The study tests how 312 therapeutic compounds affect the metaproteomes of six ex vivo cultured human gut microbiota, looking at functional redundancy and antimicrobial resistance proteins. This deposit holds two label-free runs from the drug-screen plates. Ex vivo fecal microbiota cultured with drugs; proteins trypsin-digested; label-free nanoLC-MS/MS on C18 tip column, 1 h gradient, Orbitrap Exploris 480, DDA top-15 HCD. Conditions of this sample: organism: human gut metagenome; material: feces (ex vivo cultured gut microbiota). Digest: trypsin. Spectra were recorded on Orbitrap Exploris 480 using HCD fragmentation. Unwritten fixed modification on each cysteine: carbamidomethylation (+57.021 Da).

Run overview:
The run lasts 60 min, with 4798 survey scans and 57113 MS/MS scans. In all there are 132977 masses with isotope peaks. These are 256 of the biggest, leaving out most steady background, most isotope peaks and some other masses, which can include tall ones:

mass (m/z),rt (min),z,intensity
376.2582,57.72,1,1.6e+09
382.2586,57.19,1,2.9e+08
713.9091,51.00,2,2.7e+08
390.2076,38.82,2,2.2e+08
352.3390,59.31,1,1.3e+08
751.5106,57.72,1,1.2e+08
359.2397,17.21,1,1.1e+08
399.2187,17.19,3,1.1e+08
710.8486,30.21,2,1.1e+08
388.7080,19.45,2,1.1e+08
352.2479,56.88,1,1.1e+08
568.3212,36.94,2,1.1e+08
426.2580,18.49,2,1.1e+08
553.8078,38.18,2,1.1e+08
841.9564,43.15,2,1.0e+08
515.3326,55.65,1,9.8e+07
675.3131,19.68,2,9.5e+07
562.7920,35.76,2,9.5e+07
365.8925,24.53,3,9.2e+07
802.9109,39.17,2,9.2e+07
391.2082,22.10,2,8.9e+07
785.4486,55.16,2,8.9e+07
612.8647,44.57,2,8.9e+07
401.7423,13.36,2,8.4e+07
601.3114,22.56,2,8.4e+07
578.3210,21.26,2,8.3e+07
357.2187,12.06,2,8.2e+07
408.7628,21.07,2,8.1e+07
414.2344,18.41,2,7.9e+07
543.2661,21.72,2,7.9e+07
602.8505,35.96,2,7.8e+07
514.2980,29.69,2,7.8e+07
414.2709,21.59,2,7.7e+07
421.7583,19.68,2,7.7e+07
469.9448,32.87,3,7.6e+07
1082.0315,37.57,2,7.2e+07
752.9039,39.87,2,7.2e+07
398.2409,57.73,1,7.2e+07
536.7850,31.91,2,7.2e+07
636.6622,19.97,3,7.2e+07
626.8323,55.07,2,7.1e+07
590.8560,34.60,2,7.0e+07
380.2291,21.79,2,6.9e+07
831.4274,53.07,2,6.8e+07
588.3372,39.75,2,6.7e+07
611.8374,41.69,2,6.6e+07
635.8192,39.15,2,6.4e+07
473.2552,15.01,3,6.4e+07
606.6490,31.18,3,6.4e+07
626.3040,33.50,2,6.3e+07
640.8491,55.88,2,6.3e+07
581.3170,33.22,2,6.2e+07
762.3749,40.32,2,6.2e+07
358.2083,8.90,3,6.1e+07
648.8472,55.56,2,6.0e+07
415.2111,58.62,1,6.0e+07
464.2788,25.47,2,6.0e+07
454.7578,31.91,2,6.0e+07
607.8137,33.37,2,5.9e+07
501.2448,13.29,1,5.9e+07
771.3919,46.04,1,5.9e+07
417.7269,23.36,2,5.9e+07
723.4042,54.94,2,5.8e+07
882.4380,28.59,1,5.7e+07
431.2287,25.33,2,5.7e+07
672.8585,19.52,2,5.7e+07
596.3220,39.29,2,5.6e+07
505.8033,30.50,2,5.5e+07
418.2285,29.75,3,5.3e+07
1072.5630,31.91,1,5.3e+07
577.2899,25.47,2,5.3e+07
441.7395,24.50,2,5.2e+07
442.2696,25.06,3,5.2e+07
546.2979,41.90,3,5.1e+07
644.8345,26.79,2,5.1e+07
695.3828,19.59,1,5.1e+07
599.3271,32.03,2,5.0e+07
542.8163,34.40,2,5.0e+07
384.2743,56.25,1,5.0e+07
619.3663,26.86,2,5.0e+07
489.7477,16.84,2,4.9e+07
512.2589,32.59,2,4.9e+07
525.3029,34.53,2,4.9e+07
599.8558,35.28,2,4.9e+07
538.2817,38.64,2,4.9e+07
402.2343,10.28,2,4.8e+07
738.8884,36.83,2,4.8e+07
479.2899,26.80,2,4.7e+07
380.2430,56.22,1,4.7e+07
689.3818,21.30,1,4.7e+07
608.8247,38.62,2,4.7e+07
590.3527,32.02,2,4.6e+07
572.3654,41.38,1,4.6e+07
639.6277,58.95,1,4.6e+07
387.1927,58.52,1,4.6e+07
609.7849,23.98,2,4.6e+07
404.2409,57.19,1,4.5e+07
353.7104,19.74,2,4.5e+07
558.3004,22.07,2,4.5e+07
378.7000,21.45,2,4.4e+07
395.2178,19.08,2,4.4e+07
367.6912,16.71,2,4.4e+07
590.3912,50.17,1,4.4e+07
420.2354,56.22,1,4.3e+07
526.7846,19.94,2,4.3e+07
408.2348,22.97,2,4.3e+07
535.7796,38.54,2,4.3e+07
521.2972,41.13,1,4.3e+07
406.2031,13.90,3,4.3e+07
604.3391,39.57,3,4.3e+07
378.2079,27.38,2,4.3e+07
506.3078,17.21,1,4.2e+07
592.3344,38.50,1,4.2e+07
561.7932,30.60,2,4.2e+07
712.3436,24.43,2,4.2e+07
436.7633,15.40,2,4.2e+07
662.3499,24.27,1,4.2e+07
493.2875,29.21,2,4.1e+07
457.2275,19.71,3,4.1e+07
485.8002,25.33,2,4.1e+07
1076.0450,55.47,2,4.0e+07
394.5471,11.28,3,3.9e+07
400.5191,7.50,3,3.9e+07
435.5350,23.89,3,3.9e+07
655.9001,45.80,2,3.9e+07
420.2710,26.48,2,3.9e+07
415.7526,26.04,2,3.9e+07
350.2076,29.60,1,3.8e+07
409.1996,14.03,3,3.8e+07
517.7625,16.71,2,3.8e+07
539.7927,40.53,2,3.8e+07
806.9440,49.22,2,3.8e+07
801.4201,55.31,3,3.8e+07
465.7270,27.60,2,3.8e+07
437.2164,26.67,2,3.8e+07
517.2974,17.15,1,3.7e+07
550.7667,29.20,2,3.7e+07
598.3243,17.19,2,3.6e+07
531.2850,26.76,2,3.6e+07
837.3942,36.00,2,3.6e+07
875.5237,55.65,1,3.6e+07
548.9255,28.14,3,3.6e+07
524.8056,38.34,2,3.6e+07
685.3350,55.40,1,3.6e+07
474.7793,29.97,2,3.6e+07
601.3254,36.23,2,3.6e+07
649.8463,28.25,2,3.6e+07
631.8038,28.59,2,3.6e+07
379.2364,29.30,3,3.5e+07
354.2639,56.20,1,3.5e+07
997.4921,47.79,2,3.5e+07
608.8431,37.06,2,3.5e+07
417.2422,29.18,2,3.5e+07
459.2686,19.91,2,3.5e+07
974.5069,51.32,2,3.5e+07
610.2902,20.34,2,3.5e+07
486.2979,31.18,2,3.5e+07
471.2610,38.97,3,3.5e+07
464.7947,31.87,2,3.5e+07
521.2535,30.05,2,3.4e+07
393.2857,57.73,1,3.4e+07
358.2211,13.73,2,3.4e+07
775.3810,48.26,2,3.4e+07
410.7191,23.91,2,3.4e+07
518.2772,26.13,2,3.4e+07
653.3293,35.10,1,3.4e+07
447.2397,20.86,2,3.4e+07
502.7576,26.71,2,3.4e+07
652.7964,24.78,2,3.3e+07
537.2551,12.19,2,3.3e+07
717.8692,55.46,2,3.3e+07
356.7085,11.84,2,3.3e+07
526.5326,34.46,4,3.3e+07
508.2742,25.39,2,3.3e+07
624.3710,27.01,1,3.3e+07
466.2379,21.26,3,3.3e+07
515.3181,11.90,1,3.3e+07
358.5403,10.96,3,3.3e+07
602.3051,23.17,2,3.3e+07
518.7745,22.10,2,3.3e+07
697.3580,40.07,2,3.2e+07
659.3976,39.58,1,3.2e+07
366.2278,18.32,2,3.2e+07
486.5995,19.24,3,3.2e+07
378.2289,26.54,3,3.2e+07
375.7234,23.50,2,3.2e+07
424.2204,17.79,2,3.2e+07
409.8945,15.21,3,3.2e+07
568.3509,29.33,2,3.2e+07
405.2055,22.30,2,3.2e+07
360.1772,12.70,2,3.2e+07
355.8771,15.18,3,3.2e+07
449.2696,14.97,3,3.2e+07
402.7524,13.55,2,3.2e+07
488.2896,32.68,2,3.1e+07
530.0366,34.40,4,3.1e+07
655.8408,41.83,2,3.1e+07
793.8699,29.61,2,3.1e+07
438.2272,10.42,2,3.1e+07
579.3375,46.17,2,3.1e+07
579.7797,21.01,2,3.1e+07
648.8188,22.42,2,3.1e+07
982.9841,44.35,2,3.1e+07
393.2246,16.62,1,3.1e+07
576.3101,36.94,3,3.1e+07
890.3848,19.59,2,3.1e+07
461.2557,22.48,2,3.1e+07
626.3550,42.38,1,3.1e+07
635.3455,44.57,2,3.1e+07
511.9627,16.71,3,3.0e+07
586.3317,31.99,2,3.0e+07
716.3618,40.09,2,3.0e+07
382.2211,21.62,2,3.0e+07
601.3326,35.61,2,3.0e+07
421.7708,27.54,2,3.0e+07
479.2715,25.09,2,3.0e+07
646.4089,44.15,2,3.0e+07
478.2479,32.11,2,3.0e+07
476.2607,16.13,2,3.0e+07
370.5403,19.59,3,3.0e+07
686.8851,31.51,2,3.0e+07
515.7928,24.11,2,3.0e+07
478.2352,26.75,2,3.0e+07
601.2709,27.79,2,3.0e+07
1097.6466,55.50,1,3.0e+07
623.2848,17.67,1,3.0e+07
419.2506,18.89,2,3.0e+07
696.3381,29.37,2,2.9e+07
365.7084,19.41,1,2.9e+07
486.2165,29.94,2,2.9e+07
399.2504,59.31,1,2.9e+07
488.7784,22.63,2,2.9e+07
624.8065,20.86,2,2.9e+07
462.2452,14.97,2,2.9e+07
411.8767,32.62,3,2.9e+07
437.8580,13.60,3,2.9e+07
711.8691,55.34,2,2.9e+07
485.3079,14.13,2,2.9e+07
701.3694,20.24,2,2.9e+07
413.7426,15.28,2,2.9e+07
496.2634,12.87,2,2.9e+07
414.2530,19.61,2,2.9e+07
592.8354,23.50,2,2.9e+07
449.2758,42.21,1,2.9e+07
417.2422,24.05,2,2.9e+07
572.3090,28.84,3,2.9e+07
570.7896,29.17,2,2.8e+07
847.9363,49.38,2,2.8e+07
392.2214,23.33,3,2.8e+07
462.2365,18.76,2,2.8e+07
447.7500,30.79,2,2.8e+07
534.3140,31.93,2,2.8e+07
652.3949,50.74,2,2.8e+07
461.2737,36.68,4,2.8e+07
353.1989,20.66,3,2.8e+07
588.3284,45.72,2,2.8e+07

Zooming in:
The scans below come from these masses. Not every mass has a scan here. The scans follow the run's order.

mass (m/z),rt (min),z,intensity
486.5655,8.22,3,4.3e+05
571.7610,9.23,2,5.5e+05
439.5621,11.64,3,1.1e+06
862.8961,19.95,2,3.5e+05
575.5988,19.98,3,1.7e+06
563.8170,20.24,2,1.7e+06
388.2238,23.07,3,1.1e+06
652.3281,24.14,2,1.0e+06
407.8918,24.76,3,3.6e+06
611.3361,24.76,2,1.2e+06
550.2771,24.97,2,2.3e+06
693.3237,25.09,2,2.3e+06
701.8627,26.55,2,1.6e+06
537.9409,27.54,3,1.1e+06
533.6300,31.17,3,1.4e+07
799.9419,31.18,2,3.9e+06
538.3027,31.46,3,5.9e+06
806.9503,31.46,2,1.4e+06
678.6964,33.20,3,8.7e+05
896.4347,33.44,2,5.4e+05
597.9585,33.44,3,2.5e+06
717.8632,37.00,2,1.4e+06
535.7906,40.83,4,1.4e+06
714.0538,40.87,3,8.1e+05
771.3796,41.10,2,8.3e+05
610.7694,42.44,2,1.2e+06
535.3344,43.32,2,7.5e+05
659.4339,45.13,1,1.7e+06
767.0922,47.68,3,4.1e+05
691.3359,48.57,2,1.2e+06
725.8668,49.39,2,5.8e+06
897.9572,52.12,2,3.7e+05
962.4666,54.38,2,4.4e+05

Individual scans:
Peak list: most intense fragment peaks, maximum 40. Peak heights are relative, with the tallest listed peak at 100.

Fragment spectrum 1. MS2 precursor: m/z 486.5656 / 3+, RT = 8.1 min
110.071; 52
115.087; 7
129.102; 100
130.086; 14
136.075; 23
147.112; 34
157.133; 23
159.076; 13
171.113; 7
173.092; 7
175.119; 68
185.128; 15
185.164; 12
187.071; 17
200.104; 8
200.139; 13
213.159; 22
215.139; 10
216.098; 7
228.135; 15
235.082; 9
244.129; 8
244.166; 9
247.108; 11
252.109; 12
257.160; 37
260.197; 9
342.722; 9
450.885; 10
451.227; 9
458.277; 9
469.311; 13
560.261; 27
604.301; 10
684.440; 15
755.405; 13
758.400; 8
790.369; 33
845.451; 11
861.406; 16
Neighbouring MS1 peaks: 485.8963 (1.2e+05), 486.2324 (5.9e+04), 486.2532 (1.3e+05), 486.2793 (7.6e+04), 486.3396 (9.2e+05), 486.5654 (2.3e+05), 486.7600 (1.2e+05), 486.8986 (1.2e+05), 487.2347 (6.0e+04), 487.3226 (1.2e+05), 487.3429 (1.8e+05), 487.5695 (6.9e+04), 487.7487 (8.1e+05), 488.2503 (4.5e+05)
Fragment ions:
y1 175.119
y4 560.261
b2 252.109
b2-17 235.082
imm H 110.071
Top candidate: NHALNPNHPCQR
ID confidence: good

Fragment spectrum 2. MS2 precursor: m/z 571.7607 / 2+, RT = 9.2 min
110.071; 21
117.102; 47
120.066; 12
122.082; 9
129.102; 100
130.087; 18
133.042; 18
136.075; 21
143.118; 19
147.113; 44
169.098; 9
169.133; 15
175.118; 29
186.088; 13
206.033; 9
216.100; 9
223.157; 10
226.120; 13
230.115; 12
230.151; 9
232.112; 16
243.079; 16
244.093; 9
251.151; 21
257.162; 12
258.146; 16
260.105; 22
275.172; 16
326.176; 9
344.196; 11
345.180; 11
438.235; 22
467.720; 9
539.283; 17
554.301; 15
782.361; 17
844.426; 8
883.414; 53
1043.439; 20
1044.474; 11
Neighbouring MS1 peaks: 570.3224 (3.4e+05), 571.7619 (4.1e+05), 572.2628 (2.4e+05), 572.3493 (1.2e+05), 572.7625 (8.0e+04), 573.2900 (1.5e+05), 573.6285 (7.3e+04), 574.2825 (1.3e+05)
Fragment ions:
y1 147.113
y2 275.172
y3 438.235
y4 539.283
y6 782.361
y7 883.414
y8 1043.439
b2 260.105
y1-18 129.102
y1-17 130.087
y2-18 257.162
y2-17 258.146
a2 232.112
imm C(cam) 133.042
imm Y 136.075
Top candidate: VCTNETYQK
ID confidence: firm

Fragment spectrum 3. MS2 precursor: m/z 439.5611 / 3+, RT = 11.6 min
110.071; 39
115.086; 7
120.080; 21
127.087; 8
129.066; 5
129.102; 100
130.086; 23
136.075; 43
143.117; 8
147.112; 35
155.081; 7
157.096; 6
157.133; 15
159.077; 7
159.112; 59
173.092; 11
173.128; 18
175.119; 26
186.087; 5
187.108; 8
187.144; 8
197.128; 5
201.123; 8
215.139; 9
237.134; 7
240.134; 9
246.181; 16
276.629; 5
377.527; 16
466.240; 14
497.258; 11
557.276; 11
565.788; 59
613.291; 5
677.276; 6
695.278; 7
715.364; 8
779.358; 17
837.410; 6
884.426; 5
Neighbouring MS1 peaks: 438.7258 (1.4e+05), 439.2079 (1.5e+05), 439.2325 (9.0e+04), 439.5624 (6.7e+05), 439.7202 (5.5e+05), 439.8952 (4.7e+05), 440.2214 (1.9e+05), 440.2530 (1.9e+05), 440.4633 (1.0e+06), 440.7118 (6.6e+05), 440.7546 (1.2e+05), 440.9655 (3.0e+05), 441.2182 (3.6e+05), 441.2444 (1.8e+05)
Fragment ions:
y1 175.119
y3 466.240
y6 837.410
y7^2+ 497.258
y8^2+ 565.788
y8^3+ 377.527
b2 187.108
y8-17^2+ 557.276
a2 159.112
int(VH) 237.134
imm H 110.071
imm Y 136.075
Top candidate: SVHREEIYQR
ID confidence: good

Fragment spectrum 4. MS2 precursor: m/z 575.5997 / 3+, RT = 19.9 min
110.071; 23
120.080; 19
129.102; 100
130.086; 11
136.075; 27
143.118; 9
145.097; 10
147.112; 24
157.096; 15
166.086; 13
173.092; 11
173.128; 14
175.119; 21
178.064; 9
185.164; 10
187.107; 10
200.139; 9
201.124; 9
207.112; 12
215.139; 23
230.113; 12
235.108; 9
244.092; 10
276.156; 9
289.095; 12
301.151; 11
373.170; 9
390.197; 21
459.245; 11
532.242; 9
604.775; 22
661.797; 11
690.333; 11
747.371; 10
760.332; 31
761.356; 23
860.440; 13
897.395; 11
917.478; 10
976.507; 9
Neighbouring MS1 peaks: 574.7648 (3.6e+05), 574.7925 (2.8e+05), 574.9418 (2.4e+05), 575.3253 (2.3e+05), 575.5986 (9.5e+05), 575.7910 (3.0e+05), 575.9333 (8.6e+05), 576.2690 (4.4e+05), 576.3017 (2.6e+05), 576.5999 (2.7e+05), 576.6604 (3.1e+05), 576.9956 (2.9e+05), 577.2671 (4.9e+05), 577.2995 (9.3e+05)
Fragment ions:
y1 175.119
y6 532.242
y8 760.332
y9 897.395
y12^2+ 604.775
y13^2+ 661.797
b2 157.096
a2 129.102
int(GGE) 244.092
imm H 110.071
Top candidate: GVVM(ox)NPVDHPMGGGEGR
ID confidence: good

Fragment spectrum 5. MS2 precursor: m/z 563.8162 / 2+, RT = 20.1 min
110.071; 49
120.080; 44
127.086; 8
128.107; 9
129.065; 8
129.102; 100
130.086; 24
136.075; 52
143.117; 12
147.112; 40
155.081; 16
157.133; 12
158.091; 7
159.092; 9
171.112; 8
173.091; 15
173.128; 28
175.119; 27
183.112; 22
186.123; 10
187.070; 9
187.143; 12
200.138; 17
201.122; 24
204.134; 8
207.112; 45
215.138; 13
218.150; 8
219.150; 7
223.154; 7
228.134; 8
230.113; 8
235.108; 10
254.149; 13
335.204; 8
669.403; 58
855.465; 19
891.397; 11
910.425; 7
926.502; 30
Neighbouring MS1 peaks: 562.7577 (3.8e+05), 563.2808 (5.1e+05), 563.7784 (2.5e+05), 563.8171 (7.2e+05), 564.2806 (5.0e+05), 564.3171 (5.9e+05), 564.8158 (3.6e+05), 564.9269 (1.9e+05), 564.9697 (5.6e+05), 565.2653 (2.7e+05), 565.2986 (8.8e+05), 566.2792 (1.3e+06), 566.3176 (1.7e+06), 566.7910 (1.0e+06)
Fragment ions:
y1 175.119
y6 669.403
y6^2+ 335.204
y8 855.465
y9 926.502
b2 201.122
y1-17 158.091
b2-18 183.112
b3-18 254.149
a2 173.128
int(TAG) 230.113
Top candidate: VTAGEPLVNAR
ID confidence: good

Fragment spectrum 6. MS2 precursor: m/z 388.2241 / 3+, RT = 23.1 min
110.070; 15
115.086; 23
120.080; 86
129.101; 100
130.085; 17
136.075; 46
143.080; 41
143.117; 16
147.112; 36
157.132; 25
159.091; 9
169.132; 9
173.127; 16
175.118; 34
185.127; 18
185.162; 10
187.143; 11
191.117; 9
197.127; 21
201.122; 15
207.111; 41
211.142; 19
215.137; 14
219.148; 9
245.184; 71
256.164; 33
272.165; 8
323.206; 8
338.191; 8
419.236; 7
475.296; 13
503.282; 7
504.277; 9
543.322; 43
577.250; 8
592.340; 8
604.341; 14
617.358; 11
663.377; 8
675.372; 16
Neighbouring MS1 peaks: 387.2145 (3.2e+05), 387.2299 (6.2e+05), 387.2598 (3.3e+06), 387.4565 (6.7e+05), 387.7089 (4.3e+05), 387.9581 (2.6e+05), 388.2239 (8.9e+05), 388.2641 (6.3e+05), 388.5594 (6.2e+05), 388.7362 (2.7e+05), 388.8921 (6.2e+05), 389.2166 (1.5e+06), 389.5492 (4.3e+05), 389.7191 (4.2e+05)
Fragment ions:
y1 147.112
y4 475.296
y5 604.341
y6 675.372
y6^2+ 338.191
y1-18 129.101
y1-17 130.085
b3-18 323.206
imm F 120.080
Top candidate: QLVFAEATRK
ID confidence: fair

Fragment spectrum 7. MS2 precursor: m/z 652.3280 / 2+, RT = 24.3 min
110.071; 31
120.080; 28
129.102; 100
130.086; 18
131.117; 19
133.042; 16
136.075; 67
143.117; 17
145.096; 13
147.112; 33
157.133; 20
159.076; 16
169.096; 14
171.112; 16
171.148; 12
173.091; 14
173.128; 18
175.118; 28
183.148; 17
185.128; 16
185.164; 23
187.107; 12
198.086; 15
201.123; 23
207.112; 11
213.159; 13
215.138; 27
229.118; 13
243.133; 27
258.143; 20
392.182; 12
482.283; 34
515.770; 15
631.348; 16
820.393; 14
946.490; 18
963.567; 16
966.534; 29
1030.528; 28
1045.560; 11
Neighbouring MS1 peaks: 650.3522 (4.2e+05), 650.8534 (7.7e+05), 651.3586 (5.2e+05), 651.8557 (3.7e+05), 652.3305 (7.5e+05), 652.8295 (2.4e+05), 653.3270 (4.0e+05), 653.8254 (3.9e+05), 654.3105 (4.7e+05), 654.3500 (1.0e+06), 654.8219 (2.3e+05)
Fragment ions: no ion series assigned
Top candidate: unidentified

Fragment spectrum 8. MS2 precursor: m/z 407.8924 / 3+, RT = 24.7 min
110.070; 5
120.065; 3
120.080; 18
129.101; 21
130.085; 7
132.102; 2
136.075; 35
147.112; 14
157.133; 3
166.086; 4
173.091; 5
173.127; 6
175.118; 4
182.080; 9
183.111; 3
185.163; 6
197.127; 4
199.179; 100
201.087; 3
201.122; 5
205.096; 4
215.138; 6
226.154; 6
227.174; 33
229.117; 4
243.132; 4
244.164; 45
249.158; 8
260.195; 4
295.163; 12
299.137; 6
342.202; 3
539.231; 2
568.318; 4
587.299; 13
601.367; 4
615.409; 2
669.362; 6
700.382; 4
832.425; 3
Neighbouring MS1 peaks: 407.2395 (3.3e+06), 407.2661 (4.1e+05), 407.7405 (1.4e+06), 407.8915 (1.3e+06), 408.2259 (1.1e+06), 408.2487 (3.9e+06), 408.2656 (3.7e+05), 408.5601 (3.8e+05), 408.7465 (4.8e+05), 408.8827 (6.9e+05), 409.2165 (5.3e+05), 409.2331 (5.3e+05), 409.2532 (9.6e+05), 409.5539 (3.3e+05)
Fragment ions:
y1 147.112
y5 568.318
y6 669.362
y7 832.425
b2 227.174
y1-18 129.101
y1-17 130.085
a2 199.179
imm H 110.070
imm Y 136.075
Top candidate: ILYYTGINHK
ID confidence: firm

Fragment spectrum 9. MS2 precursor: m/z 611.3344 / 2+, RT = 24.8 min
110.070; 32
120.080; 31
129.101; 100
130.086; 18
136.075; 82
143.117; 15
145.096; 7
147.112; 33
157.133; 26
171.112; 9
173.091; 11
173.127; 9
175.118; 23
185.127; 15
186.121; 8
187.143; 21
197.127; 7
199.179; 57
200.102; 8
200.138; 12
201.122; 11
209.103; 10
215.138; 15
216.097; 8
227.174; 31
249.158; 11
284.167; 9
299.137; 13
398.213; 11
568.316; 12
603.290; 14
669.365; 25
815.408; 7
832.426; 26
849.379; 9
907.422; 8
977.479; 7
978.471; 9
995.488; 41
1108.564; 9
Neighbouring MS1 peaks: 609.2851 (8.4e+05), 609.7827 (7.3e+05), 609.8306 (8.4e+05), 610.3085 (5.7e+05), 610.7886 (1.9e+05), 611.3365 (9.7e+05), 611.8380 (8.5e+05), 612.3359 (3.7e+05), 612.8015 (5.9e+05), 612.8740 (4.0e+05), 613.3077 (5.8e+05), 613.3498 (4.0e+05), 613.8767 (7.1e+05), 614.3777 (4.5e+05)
The same neutral mass as scan 8, in a different charge state and at about the same time. Shared peaks include scan 8's b2, y1, y5, y6 and y7.
Fragment ions:
y1 147.112
y2 284.167
y3 398.213
y5 568.316
y6 669.365
y7 832.426
y8 995.488
y9 1108.564
b2 227.174
y1-18 129.101
y1-17 130.086
y8-18 977.479
a2 199.179
int(GI-28) 143.117
int(GI) 171.112
imm H 110.070
imm Y 136.075
Top candidate: ILYYTGINHK
ID confidence: firm

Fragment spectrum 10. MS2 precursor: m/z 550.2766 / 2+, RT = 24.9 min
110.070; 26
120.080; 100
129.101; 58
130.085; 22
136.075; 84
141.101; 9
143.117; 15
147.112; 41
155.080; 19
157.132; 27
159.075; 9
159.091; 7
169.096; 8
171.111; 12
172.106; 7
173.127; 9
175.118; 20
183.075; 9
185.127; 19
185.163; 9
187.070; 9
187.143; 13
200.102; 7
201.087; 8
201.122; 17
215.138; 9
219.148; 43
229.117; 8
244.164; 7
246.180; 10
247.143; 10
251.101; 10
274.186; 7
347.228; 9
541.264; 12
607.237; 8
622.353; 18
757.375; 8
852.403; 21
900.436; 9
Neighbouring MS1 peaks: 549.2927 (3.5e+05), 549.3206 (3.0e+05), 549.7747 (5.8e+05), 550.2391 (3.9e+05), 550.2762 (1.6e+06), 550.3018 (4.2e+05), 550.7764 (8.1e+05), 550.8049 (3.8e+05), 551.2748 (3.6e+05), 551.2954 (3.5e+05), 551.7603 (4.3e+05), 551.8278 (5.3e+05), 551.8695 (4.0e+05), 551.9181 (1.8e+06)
Fragment ions:
y1 147.112
y2 246.180
y3 347.228
y5 622.353
y7 900.436
b2 200.102
y1-18 129.101
y1-17 130.085
b2-17 183.075
a2 172.106
precursor-18^2+ 541.264
int(AD-28) 159.075
int(TV-28) 173.127
int(AD) 187.070
int(TV) 201.122
imm F 120.080
imm Y 136.075
Top candidate: QADYFQTVK
ID confidence: firm

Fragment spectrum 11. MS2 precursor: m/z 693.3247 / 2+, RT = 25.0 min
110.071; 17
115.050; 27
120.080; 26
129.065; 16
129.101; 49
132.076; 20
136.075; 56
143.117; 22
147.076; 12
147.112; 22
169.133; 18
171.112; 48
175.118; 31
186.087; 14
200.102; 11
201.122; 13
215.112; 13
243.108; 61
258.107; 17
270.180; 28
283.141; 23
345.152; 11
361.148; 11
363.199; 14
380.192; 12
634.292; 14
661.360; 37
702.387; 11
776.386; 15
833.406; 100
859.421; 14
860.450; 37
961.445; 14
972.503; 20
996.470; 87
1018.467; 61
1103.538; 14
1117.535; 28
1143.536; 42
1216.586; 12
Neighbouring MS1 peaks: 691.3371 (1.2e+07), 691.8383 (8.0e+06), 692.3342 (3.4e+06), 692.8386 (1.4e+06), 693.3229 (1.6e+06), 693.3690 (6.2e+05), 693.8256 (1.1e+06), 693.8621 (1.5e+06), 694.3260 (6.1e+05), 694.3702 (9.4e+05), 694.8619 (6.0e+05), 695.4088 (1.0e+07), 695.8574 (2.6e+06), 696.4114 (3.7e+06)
Fragment ions:
y1 175.118
y3 363.199
y6 661.360
y7 776.386
y8 833.406
y9 996.470
y10 1143.536
b2 115.050
b3 243.108
a3 215.112
int(GQ) 186.087
imm F 120.080
imm Y 136.075
Top candidate: GGQFYGDANITSR
ID confidence: firm

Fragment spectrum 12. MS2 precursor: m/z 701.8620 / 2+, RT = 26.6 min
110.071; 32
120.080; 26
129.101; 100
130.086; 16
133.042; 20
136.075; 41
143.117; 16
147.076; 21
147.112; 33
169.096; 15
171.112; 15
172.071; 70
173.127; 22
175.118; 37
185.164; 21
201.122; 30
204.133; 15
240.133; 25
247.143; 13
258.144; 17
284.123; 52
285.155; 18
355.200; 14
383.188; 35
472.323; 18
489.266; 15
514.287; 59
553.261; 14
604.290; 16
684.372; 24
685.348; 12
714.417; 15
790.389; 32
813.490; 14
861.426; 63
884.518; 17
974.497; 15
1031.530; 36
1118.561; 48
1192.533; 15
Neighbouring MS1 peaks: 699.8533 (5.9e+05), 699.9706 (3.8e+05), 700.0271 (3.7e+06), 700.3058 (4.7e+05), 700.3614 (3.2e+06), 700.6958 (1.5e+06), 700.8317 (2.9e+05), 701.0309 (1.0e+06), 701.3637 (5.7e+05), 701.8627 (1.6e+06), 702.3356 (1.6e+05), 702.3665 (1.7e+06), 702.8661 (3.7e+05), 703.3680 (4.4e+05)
Fragment ions:
y1 147.112
y4 489.266
y5 604.290
y7 790.389
y8 861.426
y10 1031.530
y11 1118.561
b2 172.071
b3 285.155
y1-18 129.101
y1-17 130.086
y6-18 685.348
int(ISG-18) 240.133
int(ISG) 258.144
Top candidate: GNISGIASVDDQVK
ID confidence: firm

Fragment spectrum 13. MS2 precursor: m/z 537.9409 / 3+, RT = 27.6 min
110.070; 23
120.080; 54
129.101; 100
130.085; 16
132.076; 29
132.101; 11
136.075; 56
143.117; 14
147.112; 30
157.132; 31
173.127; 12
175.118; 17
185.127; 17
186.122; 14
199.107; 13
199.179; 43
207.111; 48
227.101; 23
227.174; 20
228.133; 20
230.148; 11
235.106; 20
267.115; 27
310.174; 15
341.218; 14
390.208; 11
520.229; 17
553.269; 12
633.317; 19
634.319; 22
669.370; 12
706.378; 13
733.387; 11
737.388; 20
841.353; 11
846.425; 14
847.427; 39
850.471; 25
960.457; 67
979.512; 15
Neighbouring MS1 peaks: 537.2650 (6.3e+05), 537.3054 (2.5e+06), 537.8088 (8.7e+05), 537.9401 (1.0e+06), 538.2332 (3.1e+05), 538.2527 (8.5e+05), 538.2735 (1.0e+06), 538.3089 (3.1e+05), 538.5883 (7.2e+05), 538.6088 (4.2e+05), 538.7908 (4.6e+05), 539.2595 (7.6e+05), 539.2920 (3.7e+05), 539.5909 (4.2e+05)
Fragment ions:
y1 147.112
y6 706.378
y12^2+ 669.370
y1-18 129.101
y1-17 130.085
imm H 110.070
imm F 120.080
Top candidate: NCPGHVQIFNQGLK
ID confidence: tentative

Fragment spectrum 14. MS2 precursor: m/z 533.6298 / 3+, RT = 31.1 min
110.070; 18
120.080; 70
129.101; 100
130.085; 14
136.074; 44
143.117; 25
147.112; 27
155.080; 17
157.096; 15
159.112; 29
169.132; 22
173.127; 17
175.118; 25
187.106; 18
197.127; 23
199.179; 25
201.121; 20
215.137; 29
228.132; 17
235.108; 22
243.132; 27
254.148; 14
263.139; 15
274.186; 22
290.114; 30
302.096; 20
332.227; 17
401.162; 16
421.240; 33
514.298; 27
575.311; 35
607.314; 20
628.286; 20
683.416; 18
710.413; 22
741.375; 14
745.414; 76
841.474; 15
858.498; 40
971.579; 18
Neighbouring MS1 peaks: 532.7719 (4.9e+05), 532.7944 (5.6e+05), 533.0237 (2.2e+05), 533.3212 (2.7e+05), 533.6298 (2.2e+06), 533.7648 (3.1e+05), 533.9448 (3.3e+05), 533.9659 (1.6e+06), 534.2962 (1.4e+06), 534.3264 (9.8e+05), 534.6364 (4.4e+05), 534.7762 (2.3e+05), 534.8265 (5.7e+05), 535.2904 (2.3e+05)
Fragment ions:
y1 147.112
y3 332.227
y6 575.311
y8 745.414
y9 858.498
y10 971.579
b2 157.096
b4 401.162
b6 628.286
b7 741.375
y1-17 130.085
y9-17 841.474
y9-17^2+ 421.240
a2 129.101
int(VQ) 228.132
int(GDE) 302.096
Top candidate: VGDEVQIIGLGADGKK
ID confidence: firm

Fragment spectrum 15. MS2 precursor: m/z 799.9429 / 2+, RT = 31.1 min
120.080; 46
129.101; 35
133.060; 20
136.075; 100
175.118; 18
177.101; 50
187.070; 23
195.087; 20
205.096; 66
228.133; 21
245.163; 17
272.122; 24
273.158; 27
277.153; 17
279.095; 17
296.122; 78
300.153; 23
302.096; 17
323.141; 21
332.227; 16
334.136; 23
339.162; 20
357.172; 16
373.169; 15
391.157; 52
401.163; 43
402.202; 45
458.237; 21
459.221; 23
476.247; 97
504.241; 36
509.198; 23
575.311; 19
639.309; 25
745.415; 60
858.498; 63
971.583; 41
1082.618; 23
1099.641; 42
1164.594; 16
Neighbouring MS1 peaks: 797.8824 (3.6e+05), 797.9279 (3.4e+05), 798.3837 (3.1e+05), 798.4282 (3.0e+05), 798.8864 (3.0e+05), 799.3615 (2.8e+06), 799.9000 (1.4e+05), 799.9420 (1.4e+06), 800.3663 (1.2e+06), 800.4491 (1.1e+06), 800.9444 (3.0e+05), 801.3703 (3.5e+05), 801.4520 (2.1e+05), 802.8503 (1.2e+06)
The same neutral mass as scan 14, at another charge and at about the same time. Recurring here: that scan's b4, y3, y6, y8, y9 and y10.
Fragment ions:
y3 332.227
y6 575.311
y8 745.415
y9 858.498
y10 971.583
y11 1099.641
b3 272.122
b4 401.163
y11-17 1082.618
a2 129.101
a4 373.169
int(GLG) 228.133
int(GDE) 302.096
int(EVQ-18) 339.162
int(EVQ) 357.172
Top candidate: VGDEVQIIGLGADGKK
ID confidence: firm

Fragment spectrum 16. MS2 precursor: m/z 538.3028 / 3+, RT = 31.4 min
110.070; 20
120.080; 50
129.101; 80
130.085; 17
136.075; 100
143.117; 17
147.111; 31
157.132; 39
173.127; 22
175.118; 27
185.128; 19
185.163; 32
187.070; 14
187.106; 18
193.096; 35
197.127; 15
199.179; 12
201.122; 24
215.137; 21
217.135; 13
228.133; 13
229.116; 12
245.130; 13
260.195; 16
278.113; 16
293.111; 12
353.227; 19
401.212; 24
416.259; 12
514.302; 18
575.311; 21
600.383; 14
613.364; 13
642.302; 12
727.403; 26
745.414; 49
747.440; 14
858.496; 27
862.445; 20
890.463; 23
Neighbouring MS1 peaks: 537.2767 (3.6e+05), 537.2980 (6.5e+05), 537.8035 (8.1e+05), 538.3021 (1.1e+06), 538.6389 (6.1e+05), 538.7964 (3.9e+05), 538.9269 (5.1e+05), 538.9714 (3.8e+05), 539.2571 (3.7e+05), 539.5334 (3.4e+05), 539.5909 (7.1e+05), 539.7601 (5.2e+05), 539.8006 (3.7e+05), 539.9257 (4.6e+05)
Fragment ions: no ion series assigned
Top candidate: no confident match

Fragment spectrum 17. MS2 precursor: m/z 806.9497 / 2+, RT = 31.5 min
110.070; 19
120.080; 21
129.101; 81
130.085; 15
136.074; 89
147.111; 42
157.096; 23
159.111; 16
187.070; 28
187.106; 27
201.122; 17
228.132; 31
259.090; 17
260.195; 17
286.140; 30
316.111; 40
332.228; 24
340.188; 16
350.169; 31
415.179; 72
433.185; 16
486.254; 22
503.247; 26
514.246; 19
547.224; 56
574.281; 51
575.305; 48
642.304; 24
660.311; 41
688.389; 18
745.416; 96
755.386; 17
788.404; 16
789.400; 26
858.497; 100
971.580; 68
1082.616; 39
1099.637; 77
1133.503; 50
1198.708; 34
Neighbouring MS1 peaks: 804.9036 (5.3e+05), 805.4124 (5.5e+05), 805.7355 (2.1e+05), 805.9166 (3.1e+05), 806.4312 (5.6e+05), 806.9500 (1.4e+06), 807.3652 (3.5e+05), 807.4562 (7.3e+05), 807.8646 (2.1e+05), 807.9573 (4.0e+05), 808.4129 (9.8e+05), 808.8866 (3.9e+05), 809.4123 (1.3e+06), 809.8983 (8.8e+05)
Fragment ions: no ion series assigned
Top candidate: unknown

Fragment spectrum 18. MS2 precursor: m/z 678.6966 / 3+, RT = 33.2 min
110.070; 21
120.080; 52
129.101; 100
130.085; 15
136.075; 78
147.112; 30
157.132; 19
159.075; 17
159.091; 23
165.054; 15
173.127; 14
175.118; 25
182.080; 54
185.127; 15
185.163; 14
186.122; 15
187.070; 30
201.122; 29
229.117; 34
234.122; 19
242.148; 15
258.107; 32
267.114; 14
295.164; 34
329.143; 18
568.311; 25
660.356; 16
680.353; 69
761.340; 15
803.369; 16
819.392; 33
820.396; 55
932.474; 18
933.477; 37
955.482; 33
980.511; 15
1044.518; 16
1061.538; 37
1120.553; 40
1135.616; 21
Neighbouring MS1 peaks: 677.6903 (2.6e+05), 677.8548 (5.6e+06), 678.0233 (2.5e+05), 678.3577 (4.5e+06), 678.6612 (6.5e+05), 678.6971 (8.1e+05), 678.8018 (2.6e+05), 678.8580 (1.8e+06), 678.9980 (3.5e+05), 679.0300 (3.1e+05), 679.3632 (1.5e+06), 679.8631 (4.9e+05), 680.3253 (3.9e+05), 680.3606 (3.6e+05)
Fragment ions:
y1 147.112
y12 1135.616
y12^2+ 568.311
b2 187.070
b3 258.107
b4 329.143
y1-18 129.101
y1-17 130.085
y2-18 186.122
a2 159.075
imm H 110.070
Top candidate: DAAAIVVEEPGLNSHAAIAGK at M+1
ID confidence: tentative
Could also be: DAAALVVEEPGLNSHAAIAGK at M+1 (tentative)

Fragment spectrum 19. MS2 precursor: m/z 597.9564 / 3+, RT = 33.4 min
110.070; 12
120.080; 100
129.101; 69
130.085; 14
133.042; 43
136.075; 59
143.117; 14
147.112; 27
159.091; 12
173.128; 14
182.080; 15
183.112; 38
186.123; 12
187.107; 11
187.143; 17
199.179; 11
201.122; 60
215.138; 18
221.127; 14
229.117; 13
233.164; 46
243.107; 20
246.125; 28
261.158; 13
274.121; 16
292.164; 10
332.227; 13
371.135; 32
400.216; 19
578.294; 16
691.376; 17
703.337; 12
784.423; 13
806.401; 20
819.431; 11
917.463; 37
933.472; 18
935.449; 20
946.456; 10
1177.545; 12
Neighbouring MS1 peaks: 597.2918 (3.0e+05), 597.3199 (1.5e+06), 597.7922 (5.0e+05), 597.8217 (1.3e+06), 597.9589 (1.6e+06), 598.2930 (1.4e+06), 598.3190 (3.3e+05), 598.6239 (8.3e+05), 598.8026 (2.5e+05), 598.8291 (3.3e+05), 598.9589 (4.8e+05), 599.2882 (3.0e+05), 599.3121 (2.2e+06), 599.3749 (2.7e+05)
Fragment ions:
y1 147.112
y3 332.227
y5 578.294
y6 691.376
y7 806.401
y8 935.449
y10 1177.545
b2 229.117
y1-18 129.101
y1-17 130.085
b3-18 371.135
a2 201.122
imm C(cam) 133.042
Top candidate: EVCLLNQEDIMDGKK
ID confidence: firm

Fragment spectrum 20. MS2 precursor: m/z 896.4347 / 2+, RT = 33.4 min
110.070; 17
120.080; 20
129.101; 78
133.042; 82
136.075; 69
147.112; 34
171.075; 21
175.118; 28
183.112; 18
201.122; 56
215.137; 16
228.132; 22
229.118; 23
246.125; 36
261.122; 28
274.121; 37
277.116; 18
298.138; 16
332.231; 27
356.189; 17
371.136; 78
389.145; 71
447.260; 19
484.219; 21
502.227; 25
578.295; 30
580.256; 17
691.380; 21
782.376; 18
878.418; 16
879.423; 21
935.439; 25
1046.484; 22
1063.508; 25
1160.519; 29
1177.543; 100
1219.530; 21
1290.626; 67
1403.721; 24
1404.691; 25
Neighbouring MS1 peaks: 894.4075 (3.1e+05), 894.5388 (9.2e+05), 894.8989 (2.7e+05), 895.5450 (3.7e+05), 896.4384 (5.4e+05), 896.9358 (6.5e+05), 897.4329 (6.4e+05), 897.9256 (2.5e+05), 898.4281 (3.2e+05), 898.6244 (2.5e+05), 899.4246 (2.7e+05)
Same neutral mass as scan 19, in a different charge state and at about the same time. The peaks in common include scan 19's b2, y1, y3, y5, y6, y8 and y10.
Fragment ions:
y1 147.112
y3 332.231
y4 447.260
y5 578.295
y6 691.380
y8 935.439
y9 1063.508
y10 1177.543
y11 1290.626
y12 1403.721
y13^2+ 782.376
b2 229.118
b3 389.145
b4 502.227
y1-18 129.101
y9-17 1046.484
y10-17 1160.519
b3-18 371.136
b4-18 484.219
a2 201.122
int(LN) 228.132
int(CL-28) 246.125
int(CL) 274.121
int(LNQ) 356.189
imm C(cam) 133.042
Top candidate: EVCLLNQEDIMDGKK
ID confidence: firm

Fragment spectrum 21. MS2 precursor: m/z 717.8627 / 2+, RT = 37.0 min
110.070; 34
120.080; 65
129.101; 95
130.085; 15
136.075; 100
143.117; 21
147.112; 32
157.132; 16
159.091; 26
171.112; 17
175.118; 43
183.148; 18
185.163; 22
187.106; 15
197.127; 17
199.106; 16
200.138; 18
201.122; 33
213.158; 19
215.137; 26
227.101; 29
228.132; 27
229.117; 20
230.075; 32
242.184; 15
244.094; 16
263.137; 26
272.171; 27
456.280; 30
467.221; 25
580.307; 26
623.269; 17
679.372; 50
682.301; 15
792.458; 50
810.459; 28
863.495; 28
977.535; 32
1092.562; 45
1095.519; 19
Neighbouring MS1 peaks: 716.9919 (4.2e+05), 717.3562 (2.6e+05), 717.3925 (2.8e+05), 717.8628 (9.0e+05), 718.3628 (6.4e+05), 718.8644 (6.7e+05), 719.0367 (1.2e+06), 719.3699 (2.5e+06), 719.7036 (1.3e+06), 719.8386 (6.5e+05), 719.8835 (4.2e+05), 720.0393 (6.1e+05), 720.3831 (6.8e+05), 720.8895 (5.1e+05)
Fragment ions:
y1 175.118
y3 467.221
y4 580.307
y5 679.372
y6 792.458
y7 863.495
y8 977.535
y9 1092.562
b3 230.075
imm Y 136.075
Top candidate: GGDLDNAIVIYER
ID confidence: firm

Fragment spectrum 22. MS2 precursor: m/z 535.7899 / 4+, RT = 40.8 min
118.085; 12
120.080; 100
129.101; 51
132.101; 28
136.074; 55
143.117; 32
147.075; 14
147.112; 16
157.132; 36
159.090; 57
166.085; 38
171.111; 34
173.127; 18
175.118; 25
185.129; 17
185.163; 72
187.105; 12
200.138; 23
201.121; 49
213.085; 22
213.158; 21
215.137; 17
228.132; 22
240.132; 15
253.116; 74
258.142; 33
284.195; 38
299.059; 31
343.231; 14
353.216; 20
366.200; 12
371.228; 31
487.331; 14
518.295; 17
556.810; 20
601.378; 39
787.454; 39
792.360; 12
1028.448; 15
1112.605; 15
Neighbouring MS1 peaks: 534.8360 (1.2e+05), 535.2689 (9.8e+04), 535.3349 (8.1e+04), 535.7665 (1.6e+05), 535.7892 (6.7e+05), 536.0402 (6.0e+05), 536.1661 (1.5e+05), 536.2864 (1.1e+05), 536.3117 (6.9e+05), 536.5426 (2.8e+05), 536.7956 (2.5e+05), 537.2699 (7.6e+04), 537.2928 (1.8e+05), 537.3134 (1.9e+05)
Fragment ions:
y1 175.118
y4 487.331
y5 601.378
y6 787.454
y9 1112.605
y9^2+ 556.810
b2 213.158
y3-17^2+ 200.138
a2 185.163
imm W 159.090
Top candidate: VINLDKESEPDIWNAIKR
ID confidence: good

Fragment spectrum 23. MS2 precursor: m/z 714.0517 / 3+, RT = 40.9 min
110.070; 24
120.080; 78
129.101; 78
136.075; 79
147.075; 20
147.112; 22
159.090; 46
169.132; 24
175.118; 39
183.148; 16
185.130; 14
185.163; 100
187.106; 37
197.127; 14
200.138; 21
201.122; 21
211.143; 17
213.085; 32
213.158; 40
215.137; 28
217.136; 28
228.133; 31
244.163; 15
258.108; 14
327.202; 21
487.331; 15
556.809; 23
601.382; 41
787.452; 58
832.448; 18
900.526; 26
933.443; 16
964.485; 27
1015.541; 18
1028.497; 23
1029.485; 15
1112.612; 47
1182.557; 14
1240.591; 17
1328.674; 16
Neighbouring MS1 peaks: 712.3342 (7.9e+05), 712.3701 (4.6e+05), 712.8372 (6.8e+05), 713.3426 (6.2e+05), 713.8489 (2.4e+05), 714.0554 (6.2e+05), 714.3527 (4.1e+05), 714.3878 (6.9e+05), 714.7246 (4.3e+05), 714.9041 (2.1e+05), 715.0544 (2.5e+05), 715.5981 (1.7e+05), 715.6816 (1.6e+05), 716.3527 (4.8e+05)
The same neutral mass as scan 22, in a different charge state and at about the same time. Recurring here: scan 22's b2, y1, y4, y5, y6, y9 and y9^2+.
Fragment ions:
y1 175.118
y4 487.331
y5 601.382
y6 787.452
y7 900.526
y9 1112.612
y9^2+ 556.809
y11 1328.674
y16^2+ 964.485
b2 213.158
b3 327.202
b11 1240.591
y3-17^2+ 200.138
a2 185.163
int(PD) 213.085
int(IN) 228.133
imm W 159.090
Top candidate: VINLDKESEPDIWNAIKR
ID confidence: firm

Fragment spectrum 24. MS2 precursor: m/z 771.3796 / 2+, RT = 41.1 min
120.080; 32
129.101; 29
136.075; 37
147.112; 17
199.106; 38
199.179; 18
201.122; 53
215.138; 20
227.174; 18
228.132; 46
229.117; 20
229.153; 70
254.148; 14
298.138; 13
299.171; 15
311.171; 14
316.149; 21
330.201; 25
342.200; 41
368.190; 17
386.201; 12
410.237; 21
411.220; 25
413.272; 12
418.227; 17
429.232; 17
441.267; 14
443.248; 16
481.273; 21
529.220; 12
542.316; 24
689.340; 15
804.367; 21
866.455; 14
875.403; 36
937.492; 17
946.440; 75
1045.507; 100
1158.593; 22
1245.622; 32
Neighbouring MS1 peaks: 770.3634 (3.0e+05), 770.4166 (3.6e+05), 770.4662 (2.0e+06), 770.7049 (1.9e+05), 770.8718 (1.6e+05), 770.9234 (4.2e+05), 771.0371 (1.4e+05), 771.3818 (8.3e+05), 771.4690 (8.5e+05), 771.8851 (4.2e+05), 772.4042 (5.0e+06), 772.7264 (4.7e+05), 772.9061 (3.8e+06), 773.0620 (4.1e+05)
Fragment ions:
y1 147.112
y7 866.455
y8 937.492
b2 229.117
y1-18 129.101
a2 201.122
imm F 120.080
imm Y 136.075
Top candidate: DLNDFATINEVYK
ID confidence: fair

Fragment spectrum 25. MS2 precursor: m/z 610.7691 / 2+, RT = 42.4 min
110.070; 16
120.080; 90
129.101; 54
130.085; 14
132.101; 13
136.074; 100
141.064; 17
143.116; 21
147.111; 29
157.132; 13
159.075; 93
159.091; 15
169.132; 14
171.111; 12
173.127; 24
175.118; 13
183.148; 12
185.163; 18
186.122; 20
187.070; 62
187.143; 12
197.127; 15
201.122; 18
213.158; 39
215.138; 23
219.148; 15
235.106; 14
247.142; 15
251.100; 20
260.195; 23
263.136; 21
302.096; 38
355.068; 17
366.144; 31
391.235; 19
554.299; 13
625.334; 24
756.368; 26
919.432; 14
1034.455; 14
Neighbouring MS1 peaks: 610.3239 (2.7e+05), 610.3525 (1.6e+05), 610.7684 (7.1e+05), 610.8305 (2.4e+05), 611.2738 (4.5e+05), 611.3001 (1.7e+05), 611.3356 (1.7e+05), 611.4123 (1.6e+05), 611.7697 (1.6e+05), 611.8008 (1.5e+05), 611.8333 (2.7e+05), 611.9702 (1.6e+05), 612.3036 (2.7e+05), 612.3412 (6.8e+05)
Fragment ions:
y1 147.111
y2 260.195
y3 391.235
y4 554.299
y5 625.334
y6 756.368
y7 919.432
y8 1034.455
b2 187.070
b3 302.096
y1-18 129.101
y1-17 130.085
a2 159.075
int(AY) 235.106
int(YMA) 366.144
imm Y 136.074
Top candidate: DADYMAYMLK
ID confidence: firm

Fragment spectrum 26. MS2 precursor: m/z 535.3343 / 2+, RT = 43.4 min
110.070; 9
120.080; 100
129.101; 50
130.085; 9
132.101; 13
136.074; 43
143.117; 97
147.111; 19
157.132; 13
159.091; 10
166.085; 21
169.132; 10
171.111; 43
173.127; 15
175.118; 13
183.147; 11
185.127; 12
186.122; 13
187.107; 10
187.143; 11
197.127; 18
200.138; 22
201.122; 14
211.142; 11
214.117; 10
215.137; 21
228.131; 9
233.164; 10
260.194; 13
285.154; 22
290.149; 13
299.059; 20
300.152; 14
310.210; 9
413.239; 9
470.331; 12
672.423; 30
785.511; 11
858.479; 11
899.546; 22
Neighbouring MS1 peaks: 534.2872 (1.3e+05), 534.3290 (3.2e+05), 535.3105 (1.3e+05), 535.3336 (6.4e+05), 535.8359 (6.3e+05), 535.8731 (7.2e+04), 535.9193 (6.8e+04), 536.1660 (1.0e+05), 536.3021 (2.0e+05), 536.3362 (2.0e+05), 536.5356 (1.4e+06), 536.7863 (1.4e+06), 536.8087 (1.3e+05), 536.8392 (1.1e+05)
Fragment ions:
y1 147.111
y2 260.194
y6 672.423
y7 785.511
y8 899.546
b2 171.111
b3 285.154
y1-18 129.101
y1-17 130.085
a2 143.117
int(GLE) 300.152
int(IGLE) 413.239
Top candidate: AVNIGLEILK
ID confidence: good

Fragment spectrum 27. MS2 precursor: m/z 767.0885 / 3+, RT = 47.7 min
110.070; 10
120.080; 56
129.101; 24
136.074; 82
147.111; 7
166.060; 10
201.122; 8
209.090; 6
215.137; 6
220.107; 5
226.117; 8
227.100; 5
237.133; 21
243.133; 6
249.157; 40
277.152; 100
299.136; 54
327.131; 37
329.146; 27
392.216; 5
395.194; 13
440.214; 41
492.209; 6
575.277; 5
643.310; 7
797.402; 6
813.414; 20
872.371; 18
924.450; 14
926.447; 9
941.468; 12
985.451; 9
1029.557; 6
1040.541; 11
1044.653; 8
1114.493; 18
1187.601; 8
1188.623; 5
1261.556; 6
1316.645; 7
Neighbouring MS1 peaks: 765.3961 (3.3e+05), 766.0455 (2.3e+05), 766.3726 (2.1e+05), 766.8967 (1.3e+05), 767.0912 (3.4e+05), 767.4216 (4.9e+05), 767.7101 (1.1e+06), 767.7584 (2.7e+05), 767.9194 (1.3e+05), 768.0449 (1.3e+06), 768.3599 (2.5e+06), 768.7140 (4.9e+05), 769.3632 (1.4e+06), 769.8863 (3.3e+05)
Fragment ions:
y1 147.111
y9 1044.653
b8 797.402
b9 926.447
y1-18 129.101
b2-17 226.117
imm F 120.080
Top candidate: NKPETGAVELESPFILLADKK
ID confidence: tentative

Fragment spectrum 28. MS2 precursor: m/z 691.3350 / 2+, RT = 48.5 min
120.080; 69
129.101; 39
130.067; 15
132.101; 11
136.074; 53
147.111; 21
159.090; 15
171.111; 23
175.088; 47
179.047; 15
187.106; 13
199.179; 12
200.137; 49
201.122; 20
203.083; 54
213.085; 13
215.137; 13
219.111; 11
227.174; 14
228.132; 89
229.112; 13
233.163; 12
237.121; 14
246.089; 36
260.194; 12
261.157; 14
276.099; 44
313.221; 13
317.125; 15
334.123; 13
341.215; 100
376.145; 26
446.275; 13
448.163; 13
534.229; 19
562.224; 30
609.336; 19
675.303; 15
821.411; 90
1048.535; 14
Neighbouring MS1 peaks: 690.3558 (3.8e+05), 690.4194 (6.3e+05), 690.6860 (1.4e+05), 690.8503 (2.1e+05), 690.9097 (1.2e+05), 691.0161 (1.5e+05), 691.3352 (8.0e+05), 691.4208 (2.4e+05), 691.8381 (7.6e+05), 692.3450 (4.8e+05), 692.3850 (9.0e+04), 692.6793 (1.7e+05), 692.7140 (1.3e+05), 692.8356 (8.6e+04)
Fragment ions:
y1 147.111
y2 260.194
y3 446.275
y4 609.336
y6 821.411
y8 1048.535
b2 203.083
b3 334.123
b4 448.163
y1-18 129.101
a2 175.088
int(AMN) 317.125
int(PDY) 376.145
int(PDYW) 562.224
int(PDYWI) 675.303
imm Y 136.074
imm W 159.090
Top candidate: MAMNIPDYWIK
ID confidence: firm

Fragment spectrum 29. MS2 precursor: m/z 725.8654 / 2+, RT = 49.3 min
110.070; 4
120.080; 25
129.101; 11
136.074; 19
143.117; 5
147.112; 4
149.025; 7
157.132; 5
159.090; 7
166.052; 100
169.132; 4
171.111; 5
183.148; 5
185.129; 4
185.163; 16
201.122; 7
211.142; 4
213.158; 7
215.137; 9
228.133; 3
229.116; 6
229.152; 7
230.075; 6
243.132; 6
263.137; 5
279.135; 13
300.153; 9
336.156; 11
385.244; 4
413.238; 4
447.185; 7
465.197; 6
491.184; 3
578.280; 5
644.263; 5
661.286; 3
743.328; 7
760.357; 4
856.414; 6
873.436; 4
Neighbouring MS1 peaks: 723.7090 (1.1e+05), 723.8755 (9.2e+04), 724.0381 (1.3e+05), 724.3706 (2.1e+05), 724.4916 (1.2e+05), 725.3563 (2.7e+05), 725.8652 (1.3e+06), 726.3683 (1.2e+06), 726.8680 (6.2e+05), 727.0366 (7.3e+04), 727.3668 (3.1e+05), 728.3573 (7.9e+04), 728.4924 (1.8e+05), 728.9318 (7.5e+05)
Fragment ions:
y1 166.052
y2 279.135
y3 336.156
y4 465.197
y5 578.280
b2 213.158
b7 760.357
b8 873.436
y2-64 215.137
y4-18 447.185
b7-17 743.328
b8-17 856.414
a2 185.163
int(GI-28) 143.117
int(GI) 171.111
int(IN) 228.133
int(ND) 230.075
int(IE) 243.132
int(IEG) 300.153
int(GIIE) 413.238
int(NDNF) 491.184
imm F 120.080
Top candidate: VINDNFGIIEGLM(ox)
ID confidence: firm

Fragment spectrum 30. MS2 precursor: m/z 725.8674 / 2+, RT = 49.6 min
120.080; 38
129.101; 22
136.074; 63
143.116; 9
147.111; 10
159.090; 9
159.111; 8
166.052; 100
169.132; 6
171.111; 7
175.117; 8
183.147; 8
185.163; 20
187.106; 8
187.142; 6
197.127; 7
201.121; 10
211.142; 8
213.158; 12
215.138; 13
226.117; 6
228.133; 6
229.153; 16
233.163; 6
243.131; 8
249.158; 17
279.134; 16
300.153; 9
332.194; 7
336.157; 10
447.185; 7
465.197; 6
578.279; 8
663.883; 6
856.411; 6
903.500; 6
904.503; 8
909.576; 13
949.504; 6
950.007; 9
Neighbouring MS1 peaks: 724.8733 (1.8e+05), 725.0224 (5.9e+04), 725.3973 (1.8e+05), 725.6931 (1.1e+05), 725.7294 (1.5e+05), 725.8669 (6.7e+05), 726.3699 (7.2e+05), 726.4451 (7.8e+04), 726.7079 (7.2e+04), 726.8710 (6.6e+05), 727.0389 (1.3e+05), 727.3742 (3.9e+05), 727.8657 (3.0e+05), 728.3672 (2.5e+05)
The same precursor as scan 29 and at about the same time. The peaks in common include scan 29's b2, y1, y2, y3, y4 and y5.
Fragment ions:
y1 166.052
y2 279.134
y3 336.157
y4 465.197
y5 578.279
b2 213.158
y2-64 215.138
y4-18 447.185
b8-17 856.411
a2 185.163
int(GI-28) 143.116
int(GI) 171.111
int(IN) 228.133
int(IE) 243.131
int(IEG) 300.153
imm F 120.080
Top candidate: VINDNFGIIEGLM(ox)
ID confidence: firm

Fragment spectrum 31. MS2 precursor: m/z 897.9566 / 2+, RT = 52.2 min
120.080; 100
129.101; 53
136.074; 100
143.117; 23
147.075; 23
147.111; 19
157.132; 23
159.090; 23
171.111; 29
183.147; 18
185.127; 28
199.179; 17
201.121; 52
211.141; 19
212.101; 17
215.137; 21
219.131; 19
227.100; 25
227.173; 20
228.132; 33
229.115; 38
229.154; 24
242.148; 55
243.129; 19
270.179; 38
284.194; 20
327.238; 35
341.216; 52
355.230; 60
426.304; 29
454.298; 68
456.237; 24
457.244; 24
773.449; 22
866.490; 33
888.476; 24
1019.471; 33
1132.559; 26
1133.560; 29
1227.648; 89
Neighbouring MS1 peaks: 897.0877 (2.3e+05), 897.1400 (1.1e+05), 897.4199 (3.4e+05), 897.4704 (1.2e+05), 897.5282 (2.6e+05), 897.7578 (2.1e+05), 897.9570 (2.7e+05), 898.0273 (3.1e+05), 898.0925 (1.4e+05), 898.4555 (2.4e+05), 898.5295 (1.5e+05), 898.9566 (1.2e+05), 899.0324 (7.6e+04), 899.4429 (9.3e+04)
Fragment ions:
y1 147.111
y9 1019.471
y10 1132.559
b2 229.115
y1-18 129.101
y11-18 1227.648
a2 201.121
imm Y 136.074
y10 13C 1133.560
Top candidate: DLYTGLIDVNLGDMQK
ID confidence: tentative

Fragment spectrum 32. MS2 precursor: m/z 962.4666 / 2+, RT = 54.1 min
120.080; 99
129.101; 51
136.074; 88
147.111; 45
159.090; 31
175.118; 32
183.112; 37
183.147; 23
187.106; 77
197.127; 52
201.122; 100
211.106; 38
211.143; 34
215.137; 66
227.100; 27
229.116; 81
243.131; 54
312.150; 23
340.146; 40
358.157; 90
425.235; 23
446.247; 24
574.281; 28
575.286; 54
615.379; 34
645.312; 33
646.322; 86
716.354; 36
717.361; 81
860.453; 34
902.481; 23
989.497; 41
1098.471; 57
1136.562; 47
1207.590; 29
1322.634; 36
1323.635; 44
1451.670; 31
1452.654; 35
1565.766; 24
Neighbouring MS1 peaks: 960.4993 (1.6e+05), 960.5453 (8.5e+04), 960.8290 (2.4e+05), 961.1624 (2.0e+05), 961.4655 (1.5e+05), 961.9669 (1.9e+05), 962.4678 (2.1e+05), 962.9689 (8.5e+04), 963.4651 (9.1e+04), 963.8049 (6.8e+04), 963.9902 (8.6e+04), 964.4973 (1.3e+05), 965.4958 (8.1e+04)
Fragment ions: no ion series assigned
Top candidate: no reliable match

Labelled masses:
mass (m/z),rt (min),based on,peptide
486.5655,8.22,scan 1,NHALNPNHPCQR
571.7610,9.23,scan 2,VCTNETYQK
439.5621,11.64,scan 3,SVHREEIYQR
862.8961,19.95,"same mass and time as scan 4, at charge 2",GVVM(ox)NPVDHPMGGGEGR
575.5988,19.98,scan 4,GVVM(ox)NPVDHPMGGGEGR
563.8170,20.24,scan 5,VTAGEPLVNAR
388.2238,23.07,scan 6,QLVFAEATRK (uncertain)
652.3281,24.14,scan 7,unknown
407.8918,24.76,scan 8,ILYYTGINHK
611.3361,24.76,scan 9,ILYYTGINHK
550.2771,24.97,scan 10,QADYFQTVK
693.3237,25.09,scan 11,GGQFYGDANITSR
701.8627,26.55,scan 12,GNISGIASVDDQVK
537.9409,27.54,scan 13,NCPGHVQIFNQGLK (uncertain)
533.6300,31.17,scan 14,VGDEVQIIGLGADGKK
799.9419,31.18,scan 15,VGDEVQIIGLGADGKK
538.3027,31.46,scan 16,unknown
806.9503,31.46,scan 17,unknown
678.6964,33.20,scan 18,DAAAIVVEEPGLNSHAAIAGK at M+1 (I or L uncertain)
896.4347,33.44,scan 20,EVCLLNQEDIMDGKK
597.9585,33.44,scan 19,EVCLLNQEDIMDGKK
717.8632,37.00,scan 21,GGDLDNAIVIYER
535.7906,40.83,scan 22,VINLDKESEPDIWNAIKR
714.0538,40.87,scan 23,VINLDKESEPDIWNAIKR
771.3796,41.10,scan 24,DLNDFATINEVYK (uncertain)
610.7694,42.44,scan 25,DADYMAYMLK
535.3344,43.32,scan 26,AVNIGLEILK
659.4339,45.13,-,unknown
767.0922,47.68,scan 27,NKPETGAVELESPFILLADKK (uncertain)
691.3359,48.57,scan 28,MAMNIPDYWIK
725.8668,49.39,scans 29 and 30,VINDNFGIIEGLM(ox)
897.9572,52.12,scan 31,DLYTGLIDVNLGDMQK (only a guess)
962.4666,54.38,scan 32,unknown